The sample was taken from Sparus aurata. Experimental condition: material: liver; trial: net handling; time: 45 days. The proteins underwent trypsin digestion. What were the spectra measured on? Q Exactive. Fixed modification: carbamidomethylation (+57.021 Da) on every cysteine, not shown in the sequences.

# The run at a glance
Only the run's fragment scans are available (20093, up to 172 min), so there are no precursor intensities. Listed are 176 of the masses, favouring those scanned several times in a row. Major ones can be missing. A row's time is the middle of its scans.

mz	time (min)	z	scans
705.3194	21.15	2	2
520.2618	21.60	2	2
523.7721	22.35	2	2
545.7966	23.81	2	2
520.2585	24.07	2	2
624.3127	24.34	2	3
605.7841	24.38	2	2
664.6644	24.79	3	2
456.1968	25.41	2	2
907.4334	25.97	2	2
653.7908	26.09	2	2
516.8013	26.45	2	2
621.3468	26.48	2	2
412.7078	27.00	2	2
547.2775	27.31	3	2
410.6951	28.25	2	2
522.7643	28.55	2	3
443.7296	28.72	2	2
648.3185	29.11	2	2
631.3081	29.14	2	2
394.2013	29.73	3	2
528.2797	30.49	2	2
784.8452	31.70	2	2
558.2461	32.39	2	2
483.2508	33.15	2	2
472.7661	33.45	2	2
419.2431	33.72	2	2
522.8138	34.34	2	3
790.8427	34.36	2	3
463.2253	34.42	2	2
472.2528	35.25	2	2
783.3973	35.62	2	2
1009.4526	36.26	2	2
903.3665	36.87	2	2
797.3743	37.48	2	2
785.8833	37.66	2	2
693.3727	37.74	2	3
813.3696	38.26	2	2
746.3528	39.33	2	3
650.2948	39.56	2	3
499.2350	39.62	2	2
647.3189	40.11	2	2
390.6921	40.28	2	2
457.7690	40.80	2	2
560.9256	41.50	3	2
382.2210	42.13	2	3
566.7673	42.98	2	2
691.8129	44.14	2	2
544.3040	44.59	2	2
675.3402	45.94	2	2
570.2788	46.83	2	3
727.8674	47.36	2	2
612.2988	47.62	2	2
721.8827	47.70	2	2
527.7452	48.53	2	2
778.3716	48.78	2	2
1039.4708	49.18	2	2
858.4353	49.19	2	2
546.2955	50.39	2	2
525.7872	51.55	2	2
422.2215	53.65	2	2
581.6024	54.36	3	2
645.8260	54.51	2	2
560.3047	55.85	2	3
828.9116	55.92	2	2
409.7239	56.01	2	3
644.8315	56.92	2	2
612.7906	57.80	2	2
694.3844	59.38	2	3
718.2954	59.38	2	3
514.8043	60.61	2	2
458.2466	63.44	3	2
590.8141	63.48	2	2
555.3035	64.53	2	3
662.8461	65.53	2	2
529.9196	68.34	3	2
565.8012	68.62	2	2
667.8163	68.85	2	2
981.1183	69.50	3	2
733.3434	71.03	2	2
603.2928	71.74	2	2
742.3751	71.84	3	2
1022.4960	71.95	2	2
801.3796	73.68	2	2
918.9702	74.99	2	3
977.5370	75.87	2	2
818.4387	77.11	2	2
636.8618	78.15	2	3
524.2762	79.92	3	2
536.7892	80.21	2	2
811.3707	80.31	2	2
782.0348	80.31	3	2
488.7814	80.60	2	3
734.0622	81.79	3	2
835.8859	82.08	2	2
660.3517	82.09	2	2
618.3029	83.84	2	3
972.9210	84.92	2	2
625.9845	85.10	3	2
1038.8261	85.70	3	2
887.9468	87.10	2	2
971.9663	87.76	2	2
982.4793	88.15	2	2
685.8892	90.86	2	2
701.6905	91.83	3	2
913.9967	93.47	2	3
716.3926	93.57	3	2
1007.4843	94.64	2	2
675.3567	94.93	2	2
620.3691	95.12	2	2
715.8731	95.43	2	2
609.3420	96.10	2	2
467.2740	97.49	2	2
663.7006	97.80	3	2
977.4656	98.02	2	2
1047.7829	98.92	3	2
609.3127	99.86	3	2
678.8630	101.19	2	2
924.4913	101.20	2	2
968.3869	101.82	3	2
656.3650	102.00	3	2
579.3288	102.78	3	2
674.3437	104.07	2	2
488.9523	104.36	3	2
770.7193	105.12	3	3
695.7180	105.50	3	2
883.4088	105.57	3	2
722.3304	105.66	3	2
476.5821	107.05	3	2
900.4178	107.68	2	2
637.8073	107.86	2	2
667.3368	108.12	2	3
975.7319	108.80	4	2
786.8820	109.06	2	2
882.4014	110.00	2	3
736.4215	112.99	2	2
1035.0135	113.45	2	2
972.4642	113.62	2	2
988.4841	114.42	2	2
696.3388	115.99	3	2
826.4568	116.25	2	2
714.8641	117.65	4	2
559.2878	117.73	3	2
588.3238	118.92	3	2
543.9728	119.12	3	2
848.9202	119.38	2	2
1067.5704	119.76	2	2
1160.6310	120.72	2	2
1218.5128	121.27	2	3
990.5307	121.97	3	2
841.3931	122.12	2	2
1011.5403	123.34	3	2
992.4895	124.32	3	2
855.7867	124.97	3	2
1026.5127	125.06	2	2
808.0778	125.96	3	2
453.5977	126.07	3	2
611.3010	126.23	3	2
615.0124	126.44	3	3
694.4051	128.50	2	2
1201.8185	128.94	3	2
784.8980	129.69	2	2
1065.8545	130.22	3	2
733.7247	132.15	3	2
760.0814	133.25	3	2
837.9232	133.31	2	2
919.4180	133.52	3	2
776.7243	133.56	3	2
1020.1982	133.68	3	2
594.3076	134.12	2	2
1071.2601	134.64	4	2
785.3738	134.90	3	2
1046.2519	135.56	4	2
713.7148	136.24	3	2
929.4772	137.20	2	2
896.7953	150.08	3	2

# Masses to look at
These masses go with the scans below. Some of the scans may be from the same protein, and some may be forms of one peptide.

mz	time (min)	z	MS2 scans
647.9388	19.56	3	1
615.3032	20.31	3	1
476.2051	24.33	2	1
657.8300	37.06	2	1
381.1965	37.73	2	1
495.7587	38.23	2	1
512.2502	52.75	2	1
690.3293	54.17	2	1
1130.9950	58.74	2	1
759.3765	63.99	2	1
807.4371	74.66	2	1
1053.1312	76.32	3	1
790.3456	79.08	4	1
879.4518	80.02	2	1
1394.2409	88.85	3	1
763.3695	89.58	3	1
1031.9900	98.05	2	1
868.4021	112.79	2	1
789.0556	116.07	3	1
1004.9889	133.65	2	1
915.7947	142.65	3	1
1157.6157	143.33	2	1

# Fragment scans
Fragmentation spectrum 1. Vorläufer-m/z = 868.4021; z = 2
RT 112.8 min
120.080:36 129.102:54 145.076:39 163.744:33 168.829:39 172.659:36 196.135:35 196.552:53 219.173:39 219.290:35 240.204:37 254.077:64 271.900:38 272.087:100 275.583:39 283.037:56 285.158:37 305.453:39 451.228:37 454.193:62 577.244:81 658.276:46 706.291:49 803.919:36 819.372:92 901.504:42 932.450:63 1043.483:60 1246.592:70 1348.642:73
Identified fragments: 129.102 -> y1-H2O, 272.087 -> b3-H2O, 577.244 -> y5, 658.276 -> b6-H2O, 706.291 -> y6, 819.372 -> y7, 932.450 -> y8, 1043.483 -> y9-NH3, 1246.592 -> y10
Top candidate: DSSVTWQLLEGDEEK
Conf.: very likely, 90%
Next best: none

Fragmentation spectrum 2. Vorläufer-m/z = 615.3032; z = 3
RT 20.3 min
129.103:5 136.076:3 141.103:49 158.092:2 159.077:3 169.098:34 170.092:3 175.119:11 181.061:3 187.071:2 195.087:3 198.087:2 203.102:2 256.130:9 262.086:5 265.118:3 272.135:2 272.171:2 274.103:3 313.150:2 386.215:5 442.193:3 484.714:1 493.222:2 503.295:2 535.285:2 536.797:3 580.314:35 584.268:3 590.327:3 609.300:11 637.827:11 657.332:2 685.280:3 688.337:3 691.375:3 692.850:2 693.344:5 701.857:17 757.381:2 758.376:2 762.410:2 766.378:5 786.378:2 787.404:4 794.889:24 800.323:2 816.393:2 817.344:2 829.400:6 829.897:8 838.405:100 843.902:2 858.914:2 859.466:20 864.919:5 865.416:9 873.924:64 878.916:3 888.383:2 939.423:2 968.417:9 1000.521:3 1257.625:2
Identified fragments: 141.103 -> a2, 158.092 -> y1-NH3, 159.077 -> int(AS), 169.098 -> b2, 175.119 -> y1, 187.071 -> int(GE), 256.130 -> b3, 272.135 -> y2-NH3, 274.103 -> int(SGE), 313.150 -> b4, 442.193 -> b5, 493.222 -> b10++, 503.295 -> y4, 536.797 -> y10++, 580.314 -> y11++, 590.327 -> y5, 609.300 -> parent-H2O+++, 637.827 -> y12++, 685.280 -> b7, 691.375 -> y6, 692.850 -> y13-H2O++, 693.344 -> y13-NH3++, 701.857 -> y13++, 762.410 -> y7, 766.378 -> y14++, 786.378 -> y15-NH3++, 794.889 -> y15++, 829.400 -> y16-H2O++, 829.897 -> y16-NH3++, 838.405 -> y16++, 859.466 -> y8, 864.919 -> y17-H2O++, 865.416 -> y17-NH3++, 873.924 -> y17++, 968.417 -> b10-NH3, 1257.625 -> y12-NH3
Top candidate: PASGEQDSGRPATSTLNR
Conf.: near certain, 99%
Next best: none

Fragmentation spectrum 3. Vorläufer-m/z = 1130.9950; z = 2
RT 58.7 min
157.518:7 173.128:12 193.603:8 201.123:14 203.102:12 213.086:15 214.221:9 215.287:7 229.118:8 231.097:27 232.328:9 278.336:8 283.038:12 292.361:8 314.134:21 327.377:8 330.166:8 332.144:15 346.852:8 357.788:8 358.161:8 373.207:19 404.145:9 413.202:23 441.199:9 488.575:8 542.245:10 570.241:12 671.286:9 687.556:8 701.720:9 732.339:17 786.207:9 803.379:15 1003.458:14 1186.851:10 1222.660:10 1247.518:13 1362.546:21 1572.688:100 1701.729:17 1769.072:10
Identified fragments: 173.128 -> int(TV-CO), 201.123 -> int(TV), 203.102 -> a2, 213.086 -> b2-H2O, 229.118 -> int(VE), 231.097 -> b2, 314.134 -> b3-H2O, 330.166 -> int(ETV), 332.144 -> b3, 358.161 -> int(VEE), 373.207 -> y3, 413.202 -> b4-H2O, 542.245 -> b5-H2O, 570.241 -> int(PIDED), 671.286 -> b6-H2O, 732.339 -> y6, 803.379 -> y7, 1003.458 -> y9, 1247.518 -> y11, 1362.546 -> y12, 1572.688 -> y14, 1701.729 -> y15
Top candidate: TETVEEPIDEDAEATEEPEK
Conf.: near certain, 99%
Next best: none

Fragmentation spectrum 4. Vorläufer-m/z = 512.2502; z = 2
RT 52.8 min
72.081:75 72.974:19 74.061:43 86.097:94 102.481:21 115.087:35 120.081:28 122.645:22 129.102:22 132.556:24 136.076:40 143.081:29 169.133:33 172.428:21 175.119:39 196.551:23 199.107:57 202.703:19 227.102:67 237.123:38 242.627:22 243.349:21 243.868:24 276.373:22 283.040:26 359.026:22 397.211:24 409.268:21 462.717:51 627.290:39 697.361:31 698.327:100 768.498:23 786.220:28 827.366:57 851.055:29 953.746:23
Identified fragments: 72.081 -> imm. V, 120.081 -> imm. F, 169.133 -> a2, 175.119 -> y1, 397.211 -> b4, 462.717 -> y8++, 627.290 -> y5, 698.327 -> y6, 827.366 -> y7
Top candidate: VPEASMFSR
Conf.: near certain, 99%
Next best: none

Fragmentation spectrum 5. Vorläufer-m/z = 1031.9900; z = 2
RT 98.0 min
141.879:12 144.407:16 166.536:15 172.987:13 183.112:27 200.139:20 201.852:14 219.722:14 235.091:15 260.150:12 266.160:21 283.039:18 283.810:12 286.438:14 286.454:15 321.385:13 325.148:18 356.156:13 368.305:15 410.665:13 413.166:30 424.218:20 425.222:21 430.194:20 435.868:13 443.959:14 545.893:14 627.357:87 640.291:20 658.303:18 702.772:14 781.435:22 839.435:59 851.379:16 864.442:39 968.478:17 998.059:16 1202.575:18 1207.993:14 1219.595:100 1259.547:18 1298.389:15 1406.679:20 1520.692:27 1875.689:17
Identified fragments: 200.139 -> a2, 325.148 -> b3-H2O, 356.156 -> int(PSGN), 413.166 -> b4-NH3, 424.218 -> y3, 430.194 -> b4, 640.291 -> b6-H2O, 658.303 -> b6, 864.442 -> y7, 1202.575 -> y11-NH3, 1219.595 -> y11, 1520.692 -> y13
Top candidate: QVDSIDWPSGNPETINYK
Conf.: very likely, 90%
Next best: none

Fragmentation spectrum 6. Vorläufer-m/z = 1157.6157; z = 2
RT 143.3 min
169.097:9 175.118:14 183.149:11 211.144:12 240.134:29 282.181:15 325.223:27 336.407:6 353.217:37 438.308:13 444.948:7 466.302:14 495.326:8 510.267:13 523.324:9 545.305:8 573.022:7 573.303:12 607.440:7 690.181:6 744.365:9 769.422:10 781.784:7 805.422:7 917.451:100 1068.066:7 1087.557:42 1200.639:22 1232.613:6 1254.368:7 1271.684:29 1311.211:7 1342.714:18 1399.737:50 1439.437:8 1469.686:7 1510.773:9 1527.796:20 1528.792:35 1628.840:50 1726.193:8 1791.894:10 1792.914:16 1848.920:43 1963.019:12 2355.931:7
Identified fragments: 169.097 -> int(PA), 175.118 -> y1, 183.149 -> a2, 211.144 -> b2, 240.134 -> int(PAA), 282.181 -> b3, 325.223 -> a4, 353.217 -> b4, 438.308 -> a5, 466.302 -> b5, 495.326 -> a6, 510.267 -> y4, 523.324 -> b6, 573.303 -> int(PAALGY), 769.422 -> b8-H2O, 917.451 -> y7, 1087.557 -> y9, 1200.639 -> y10, 1271.684 -> y11, 1342.714 -> y12, 1399.737 -> y13, 1510.773 -> y14-NH3, 1527.796 -> y14, 1528.792 -> y14 13C, 1628.840 -> y15, 1791.894 -> y16, 1848.920 -> y17
Top candidate: LPAALGYTQGAALGIPYFTAYR
Conf.: near certain, 99%
Next best: none

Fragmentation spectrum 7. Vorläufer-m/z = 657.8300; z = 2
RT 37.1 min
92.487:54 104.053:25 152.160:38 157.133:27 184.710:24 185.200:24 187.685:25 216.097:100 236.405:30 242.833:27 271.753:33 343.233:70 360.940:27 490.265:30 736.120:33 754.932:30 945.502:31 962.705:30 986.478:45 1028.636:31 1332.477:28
Identified fragments: 216.097 -> b2, 343.233 -> y3, 986.478 -> y9
Top candidate: TNLDEGDVQPVK
Conf.: very likely, 90%
Next best: none

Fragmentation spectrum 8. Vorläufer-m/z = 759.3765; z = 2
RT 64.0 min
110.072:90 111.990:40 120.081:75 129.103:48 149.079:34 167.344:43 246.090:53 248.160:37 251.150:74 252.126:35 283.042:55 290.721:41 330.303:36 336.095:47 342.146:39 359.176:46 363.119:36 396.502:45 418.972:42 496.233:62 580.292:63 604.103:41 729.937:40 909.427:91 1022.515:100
Identified fragments: 110.072 -> imm. H, 129.103 -> y1-H2O, 246.090 -> b2, 248.160 -> y2, 251.150 -> int(LH), 342.146 -> b3-NH3, 359.176 -> b3, 496.233 -> b4, 580.292 -> y11++, 909.427 -> y9, 1022.515 -> y10
Top candidate: NMLHITDTGVGMTK
Conf.: very likely, 90%
Next best: none

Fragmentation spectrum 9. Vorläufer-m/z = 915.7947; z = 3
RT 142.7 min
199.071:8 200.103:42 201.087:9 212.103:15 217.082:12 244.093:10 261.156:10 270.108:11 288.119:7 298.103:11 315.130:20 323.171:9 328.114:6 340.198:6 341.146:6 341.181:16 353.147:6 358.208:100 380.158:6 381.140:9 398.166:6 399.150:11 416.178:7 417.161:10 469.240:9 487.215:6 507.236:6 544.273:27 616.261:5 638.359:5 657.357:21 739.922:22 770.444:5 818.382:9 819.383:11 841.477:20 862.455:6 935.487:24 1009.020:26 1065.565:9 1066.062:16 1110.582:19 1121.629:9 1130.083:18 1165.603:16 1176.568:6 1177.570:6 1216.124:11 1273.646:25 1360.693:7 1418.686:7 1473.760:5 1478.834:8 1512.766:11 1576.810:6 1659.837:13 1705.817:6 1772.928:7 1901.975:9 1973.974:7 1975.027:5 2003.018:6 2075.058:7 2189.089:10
Identified fragments: 199.071 -> int(DT-H2O), 200.103 -> b2, 201.087 -> int(AE), 212.103 -> int(PN), 217.082 -> int(DT), 244.093 -> int(QD), 261.156 -> y2, 270.108 -> int(PGD), 288.119 -> int(DTA), 298.103 -> b3-NH3, 315.130 -> b3, 340.198 -> y3-H2O, 341.146 -> int(EPN), 341.181 -> y3-NH3, 358.208 -> y3, 398.166 -> b4-H2O, 399.150 -> b4-NH3, 416.178 -> b4, 417.161 -> int(DTAE), 469.240 -> y4-H2O, 487.215 -> b5, 544.273 -> y5, 616.261 -> b6, 657.357 -> y6, 739.922 -> y14++, 770.444 -> y7, 841.477 -> y8, 935.487 -> y17++, 1009.020 -> y18++, 1065.565 -> y19++, 1066.062 -> y19++ 13C, 1110.582 -> y11, 1165.603 -> y21++, 1216.124 -> y22++, 1273.646 -> y23++, 1478.834 -> y14
Top candidate: AQDTAELFFEDVRLPGDAILGEPNK
Conf.: near certain, 99%
Next best: none

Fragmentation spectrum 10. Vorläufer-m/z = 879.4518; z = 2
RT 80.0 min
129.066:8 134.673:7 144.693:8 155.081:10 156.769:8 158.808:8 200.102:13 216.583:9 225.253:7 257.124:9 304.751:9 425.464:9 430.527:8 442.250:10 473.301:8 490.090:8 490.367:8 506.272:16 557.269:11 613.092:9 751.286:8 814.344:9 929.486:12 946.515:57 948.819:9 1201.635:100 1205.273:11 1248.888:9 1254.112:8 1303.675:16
Identified fragments: 129.066 -> b2, 200.102 -> b3, 257.124 -> int(QQ), 506.272 -> y4, 557.269 -> b6, 929.486 -> y8-NH3, 946.515 -> y8, 1201.635 -> y11
Top candidate: AGAQQTPSAPPVFPYAR
Conf.: very likely, 90%
Next best: none

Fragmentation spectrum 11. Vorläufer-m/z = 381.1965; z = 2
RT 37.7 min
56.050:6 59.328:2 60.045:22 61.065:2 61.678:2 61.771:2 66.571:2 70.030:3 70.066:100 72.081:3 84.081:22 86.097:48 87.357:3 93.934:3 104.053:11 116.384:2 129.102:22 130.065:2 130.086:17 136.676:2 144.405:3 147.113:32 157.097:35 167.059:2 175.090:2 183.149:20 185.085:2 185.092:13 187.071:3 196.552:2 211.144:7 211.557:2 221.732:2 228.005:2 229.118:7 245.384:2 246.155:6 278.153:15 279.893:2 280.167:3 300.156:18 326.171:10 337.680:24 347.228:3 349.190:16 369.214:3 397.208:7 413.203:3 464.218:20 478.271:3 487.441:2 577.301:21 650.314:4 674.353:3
Identified fragments: 60.045 -> a1, 70.066 -> imm. P, 84.081 -> imm. K-NH3, 86.097 -> imm. L/I, 104.053 -> imm. M, 129.102 -> y1-H2O, 130.086 -> y1-NH3, 147.113 -> y1, 157.097 -> a2, 183.149 -> int(PL-CO), 185.092 -> b2, 187.071 -> int(DA), 211.144 -> int(PL), 229.118 -> int(LD), 278.153 -> y2, 280.167 -> b3-H2O, 300.156 -> int(LDA), 326.171 -> int(PLD), 337.680 -> y6++, 349.190 -> y3, 397.208 -> int(PLDA), 413.203 -> b4, 464.218 -> y4, 577.301 -> y5, 674.353 -> y6
Top candidate: SPLDAMK
Conf.: near certain, 99%
Next best: none

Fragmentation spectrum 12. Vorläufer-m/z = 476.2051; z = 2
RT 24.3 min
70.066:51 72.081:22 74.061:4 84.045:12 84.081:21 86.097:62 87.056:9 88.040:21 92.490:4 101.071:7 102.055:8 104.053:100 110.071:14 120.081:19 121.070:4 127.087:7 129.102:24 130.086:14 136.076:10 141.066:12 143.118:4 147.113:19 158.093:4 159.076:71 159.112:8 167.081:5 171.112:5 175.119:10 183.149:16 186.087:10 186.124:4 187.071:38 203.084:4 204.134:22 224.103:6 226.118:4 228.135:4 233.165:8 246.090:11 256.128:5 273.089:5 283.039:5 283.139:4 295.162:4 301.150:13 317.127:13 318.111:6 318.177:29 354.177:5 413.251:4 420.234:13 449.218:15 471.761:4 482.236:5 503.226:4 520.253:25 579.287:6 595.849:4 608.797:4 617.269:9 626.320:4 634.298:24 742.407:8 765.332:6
Identified fragments: 84.081 -> imm. K-NH3, 87.056 -> imm. N, 88.040 -> a1, 104.053 -> imm. M, 129.102 -> y1-H2O, 130.086 -> y1-NH3, 147.113 -> y1, 158.093 -> int(NA-CO), 159.076 -> a2, 186.087 -> int(NA), 186.124 -> y2-H2O, 187.071 -> b2, 203.084 -> int(AM), 204.134 -> y2, 246.090 -> int(MN), 301.150 -> y3-NH3, 317.127 -> int(AMN), 318.111 -> b3, 318.177 -> y3, 449.218 -> y4, 503.226 -> y5-NH3, 520.253 -> y5, 617.269 -> y6-NH3, 634.298 -> y6, 765.332 -> y7
Top candidate: DAMNAMNGK
Conf.: near certain, 99%
Next best: none

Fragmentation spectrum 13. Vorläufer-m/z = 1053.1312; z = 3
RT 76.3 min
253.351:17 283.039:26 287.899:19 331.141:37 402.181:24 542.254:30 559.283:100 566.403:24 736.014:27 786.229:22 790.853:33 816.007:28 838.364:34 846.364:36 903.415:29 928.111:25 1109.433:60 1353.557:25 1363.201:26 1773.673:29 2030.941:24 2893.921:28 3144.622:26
Identified fragments: 331.141 -> b3, 402.181 -> b4, 542.254 -> y6-NH3, 559.283 -> y6, 846.364 -> b16++, 1109.433 -> y11, 1353.557 -> y13, 2030.941 -> b19-H2O
Top candidate: CGLANPHTTHCLGSGQIMISCMGDPSGNGK
Conf.: toss-up, 60%
Next best: none

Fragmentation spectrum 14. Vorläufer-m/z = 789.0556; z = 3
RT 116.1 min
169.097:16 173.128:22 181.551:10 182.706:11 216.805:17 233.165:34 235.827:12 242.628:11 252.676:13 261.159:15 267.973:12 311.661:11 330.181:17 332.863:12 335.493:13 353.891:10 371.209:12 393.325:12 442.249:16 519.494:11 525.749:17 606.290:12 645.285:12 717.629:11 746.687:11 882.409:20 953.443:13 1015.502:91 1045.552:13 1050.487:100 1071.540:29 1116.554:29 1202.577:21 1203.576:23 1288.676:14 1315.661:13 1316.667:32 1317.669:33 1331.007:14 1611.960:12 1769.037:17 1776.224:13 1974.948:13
Identified fragments: 525.749 -> y9++, 606.290 -> y5, 645.285 -> int(PAFEAE), 882.409 -> y7, 953.443 -> y8, 1050.487 -> y9, 1071.540 -> b10, 1202.577 -> b11, 1203.576 -> b11 13C, 1315.661 -> b12
Top candidate: AERGEVTLSQMIPAFEAECVK
Conf.: very likely, 90%
Next best: none

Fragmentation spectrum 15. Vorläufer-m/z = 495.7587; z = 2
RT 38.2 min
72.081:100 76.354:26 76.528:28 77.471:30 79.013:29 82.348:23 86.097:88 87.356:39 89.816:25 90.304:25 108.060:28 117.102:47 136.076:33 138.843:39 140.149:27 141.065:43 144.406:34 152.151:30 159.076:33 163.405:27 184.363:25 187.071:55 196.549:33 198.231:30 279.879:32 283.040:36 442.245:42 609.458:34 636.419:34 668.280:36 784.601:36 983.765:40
Identified fragments: no ion series assigned
Top candidate: unknown

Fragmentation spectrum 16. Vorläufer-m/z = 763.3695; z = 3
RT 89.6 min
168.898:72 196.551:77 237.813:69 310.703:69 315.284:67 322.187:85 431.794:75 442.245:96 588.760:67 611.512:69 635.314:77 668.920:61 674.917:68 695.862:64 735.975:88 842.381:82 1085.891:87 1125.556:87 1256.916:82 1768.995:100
Identified fragments: 322.187 -> y2, 635.314 -> y5, 842.381 -> b8, 1125.556 -> b11
Top candidate: LSSSGCHIIVAVAENDSPEFR
Conf.: toss-up, 60%
Next best: none

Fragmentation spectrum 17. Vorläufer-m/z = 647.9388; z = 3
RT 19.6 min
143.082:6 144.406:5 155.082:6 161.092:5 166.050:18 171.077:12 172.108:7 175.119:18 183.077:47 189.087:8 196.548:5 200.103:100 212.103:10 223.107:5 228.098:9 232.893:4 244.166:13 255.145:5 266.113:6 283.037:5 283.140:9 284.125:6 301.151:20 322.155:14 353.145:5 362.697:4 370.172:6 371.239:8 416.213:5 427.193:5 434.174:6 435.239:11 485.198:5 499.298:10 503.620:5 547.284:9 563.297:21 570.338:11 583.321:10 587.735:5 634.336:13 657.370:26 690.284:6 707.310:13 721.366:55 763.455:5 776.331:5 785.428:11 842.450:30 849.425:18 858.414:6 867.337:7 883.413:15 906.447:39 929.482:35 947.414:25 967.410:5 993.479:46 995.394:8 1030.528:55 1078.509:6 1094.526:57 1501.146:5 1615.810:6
Identified fragments: 223.107 -> a2, 244.166 -> y2, 434.174 -> b7++, 690.284 -> b6-NH3, 707.310 -> b6, 867.337 -> b7, 883.413 -> y8-CH4SO, 947.414 -> y8, 967.410 -> a8, 995.394 -> b8
Top candidate: SYRGENCQPNM(ox)ESEPK
Conf.: very likely, 90%
Next best: none
Probably mixed in: AQTSGQSAQIM(ox)R, charge 2, m/z 647.31; its peaks: 175.119 -> y1, 200.103 -> b2, 301.151 -> b3, 322.155 -> y2, 435.239 -> y3, 563.297 -> y4, 634.336 -> y5, 721.366 -> y6, 849.425 -> y7, 906.447 -> y8, 993.479 -> y9, 1094.526 -> y10

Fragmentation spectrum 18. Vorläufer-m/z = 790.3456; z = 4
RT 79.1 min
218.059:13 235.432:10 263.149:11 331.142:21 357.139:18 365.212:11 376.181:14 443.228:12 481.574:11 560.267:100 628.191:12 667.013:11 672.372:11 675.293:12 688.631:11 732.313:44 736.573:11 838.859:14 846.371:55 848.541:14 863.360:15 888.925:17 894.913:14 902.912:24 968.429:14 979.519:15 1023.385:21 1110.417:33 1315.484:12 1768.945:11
Identified fragments: 218.059 -> b2, 331.142 -> b3, 357.139 -> int(GDPS), 376.181 -> y4, 560.267 -> y6, 675.293 -> y7, 732.313 -> y8, 846.371 -> b16++, 863.360 -> y9, 902.912 -> b17++, 968.429 -> b18++, 1023.385 -> y10, 1110.417 -> y11
Top candidate: CGLANPHTTHCLGSGQIMISCMGDPSGN(deam)GK
Conf.: very likely, 85%
Next best: none

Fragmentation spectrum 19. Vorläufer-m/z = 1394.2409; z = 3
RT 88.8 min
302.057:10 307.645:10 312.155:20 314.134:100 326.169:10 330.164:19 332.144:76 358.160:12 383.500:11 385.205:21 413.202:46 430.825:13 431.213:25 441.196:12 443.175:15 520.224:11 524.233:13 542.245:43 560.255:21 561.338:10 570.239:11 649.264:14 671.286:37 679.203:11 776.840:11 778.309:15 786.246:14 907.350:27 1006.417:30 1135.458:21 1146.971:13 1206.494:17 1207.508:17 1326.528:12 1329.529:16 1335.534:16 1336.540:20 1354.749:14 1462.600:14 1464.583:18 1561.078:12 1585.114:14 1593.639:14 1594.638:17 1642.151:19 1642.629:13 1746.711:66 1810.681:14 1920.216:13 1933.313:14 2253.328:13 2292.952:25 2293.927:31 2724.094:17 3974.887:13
Identified fragments: 312.155 -> int(ETV-H2O), 314.134 -> b3-H2O, 326.169 -> int(PID), 330.164 -> int(ETV), 332.144 -> b3, 358.160 -> int(VEE), 413.202 -> b4-H2O, 431.213 -> b4, 520.224 -> y4, 542.245 -> b5-H2O, 560.255 -> b5, 570.239 -> int(PIDED), 649.264 -> y5, 671.286 -> b6-H2O, 778.309 -> y6, 907.350 -> y7, 1006.417 -> y8, 1135.458 -> y9, 1146.971 -> y19++, 1206.494 -> y10, 1326.528 -> y22++, 1335.534 -> y11, 1336.540 -> y11 13C, 1464.583 -> y12, 1593.639 -> y13, 1594.638 -> y13 13C, 1746.711 -> y30++
Top candidate: TETVEEPIDEDAEATEEPEKETDEEEAEVEEEEEDK
Conf.: very likely, 90%
Next best: none

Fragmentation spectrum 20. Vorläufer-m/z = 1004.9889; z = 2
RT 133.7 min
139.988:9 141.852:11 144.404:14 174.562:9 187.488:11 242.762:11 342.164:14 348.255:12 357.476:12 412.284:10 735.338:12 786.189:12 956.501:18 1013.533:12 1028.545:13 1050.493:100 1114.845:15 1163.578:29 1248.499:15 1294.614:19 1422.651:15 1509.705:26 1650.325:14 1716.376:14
Identified fragments: 735.338 -> y6, 1050.493 -> y9, 1163.578 -> y10, 1294.614 -> y11, 1509.705 -> y13
Top candidate: GEVTLSQMIPAFEAECVK
Conf.: very likely, 90%
Next best: none

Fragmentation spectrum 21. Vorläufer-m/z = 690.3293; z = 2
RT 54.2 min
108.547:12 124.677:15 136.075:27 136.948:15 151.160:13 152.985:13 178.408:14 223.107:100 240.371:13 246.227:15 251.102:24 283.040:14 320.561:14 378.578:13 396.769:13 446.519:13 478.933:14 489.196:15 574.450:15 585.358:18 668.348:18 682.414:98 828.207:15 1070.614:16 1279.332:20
Identified fragments: 136.075 -> imm. Y, 223.107 -> a2, 251.102 -> b2, 585.358 -> y5, 682.414 -> y6
Top candidate: SYTGECPPVELK
Conf.: very likely, 90%
Next best: none

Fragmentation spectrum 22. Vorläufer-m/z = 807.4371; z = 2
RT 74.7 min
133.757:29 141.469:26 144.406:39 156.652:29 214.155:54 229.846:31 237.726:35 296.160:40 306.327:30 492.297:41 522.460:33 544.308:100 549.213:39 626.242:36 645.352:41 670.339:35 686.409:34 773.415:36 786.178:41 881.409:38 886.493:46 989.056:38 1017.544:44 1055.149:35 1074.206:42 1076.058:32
Identified fragments: 773.415 -> y7, 886.493 -> y8, 1017.544 -> y9
Top candidate: ETIPRMLAELDLGR
Conf.: toss-up, 60%
Next best: none

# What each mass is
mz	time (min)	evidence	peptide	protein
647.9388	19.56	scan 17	SYRGENCQPNM(ox)ESEPK	NADSYN1
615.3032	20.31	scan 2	PASGEQDSGRPATSTLNR	EIF4G1
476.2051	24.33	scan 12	DAMNAMNGK	cirbpa
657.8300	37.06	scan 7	TNLDEGDVQPVK	RTCB
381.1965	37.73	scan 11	SPLDAMK	SELENBP1
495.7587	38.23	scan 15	unlabelled	-
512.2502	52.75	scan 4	VPEASMFSR	Epoxide hydrolase 2, cytoplasmic (A0A671Z0Y3)
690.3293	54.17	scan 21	SYTGECPPVELK	HYAL1
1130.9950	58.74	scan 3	TETVEEPIDEDAEATEEPEK	HSP90B1
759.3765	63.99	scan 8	NMLHITDTGVGMTK	HSP90B1
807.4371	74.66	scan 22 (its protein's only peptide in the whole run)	ETIPRMLAELDLGR (uncertain)	CLYBL, if the peptide is right (rests on one peptide)
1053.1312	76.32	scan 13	CGLANPHTTHCLGSGQIMISCMGDPSGNGK (uncertain)	SELENBP1, if the peptide is right
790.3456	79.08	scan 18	CGLANPHTTHCLGSGQIMISCMGDPSGN(deam)GK	SELENBP1
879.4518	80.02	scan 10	AGAQQTPSAPPVFPYAR	HYAL1
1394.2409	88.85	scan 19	TETVEEPIDEDAEATEEPEKETDEEEAEVEEEEEDK	HSP90B1
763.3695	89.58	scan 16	LSSSGCHIIVAVAENDSPEFR (uncertain)	AFMID, if the peptide is right
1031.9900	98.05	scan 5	QVDSIDWPSGNPETINYK	YKT6
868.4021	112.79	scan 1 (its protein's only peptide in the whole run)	DSSVTWQLLEGDEEK	SSB (rests on one peptide)
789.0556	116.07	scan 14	AERGEVTLSQMIPAFEAECVK	Epoxide hydrolase 2, cytoplasmic (A0A671Z0Y3)
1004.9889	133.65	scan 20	GEVTLSQMIPAFEAECVK	Epoxide hydrolase 2, cytoplasmic (A0A671Z0Y3)
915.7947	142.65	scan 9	AQDTAELFFEDVRLPGDAILGEPNK	ACADL
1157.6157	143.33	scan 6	LPAALGYTQGAALGIPYFTAYR	CRYZ

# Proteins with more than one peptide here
- Scans 3, 8 and 19: 3 peptides of Endoplasmin (HSP90B1, A0A671XH81). These scans cover residues 143-156 and 286-321 of its 840 residues.
- Scans 4, 14 and 20: 3 peptides of Epoxide hydrolase 2, cytoplasmic (LOC115577027, A0A671Z0Y3). These scans cover residues 52-72 and 160-168 of its 561 residues.
- Scans 10 and 21: 2 peptides of Hyaluronidase (HYAL1, A0A671WAY3). These scans cover residues 218-229 and 275-291 of its 441 residues.
- Scans 11 and 18: 2 peptides of Methanethiol oxidase (SELENBP1, A0A671U4Y0). These scans cover residues 14-20 and 131-160 of its 460 residues. Scan 13 may belong here too.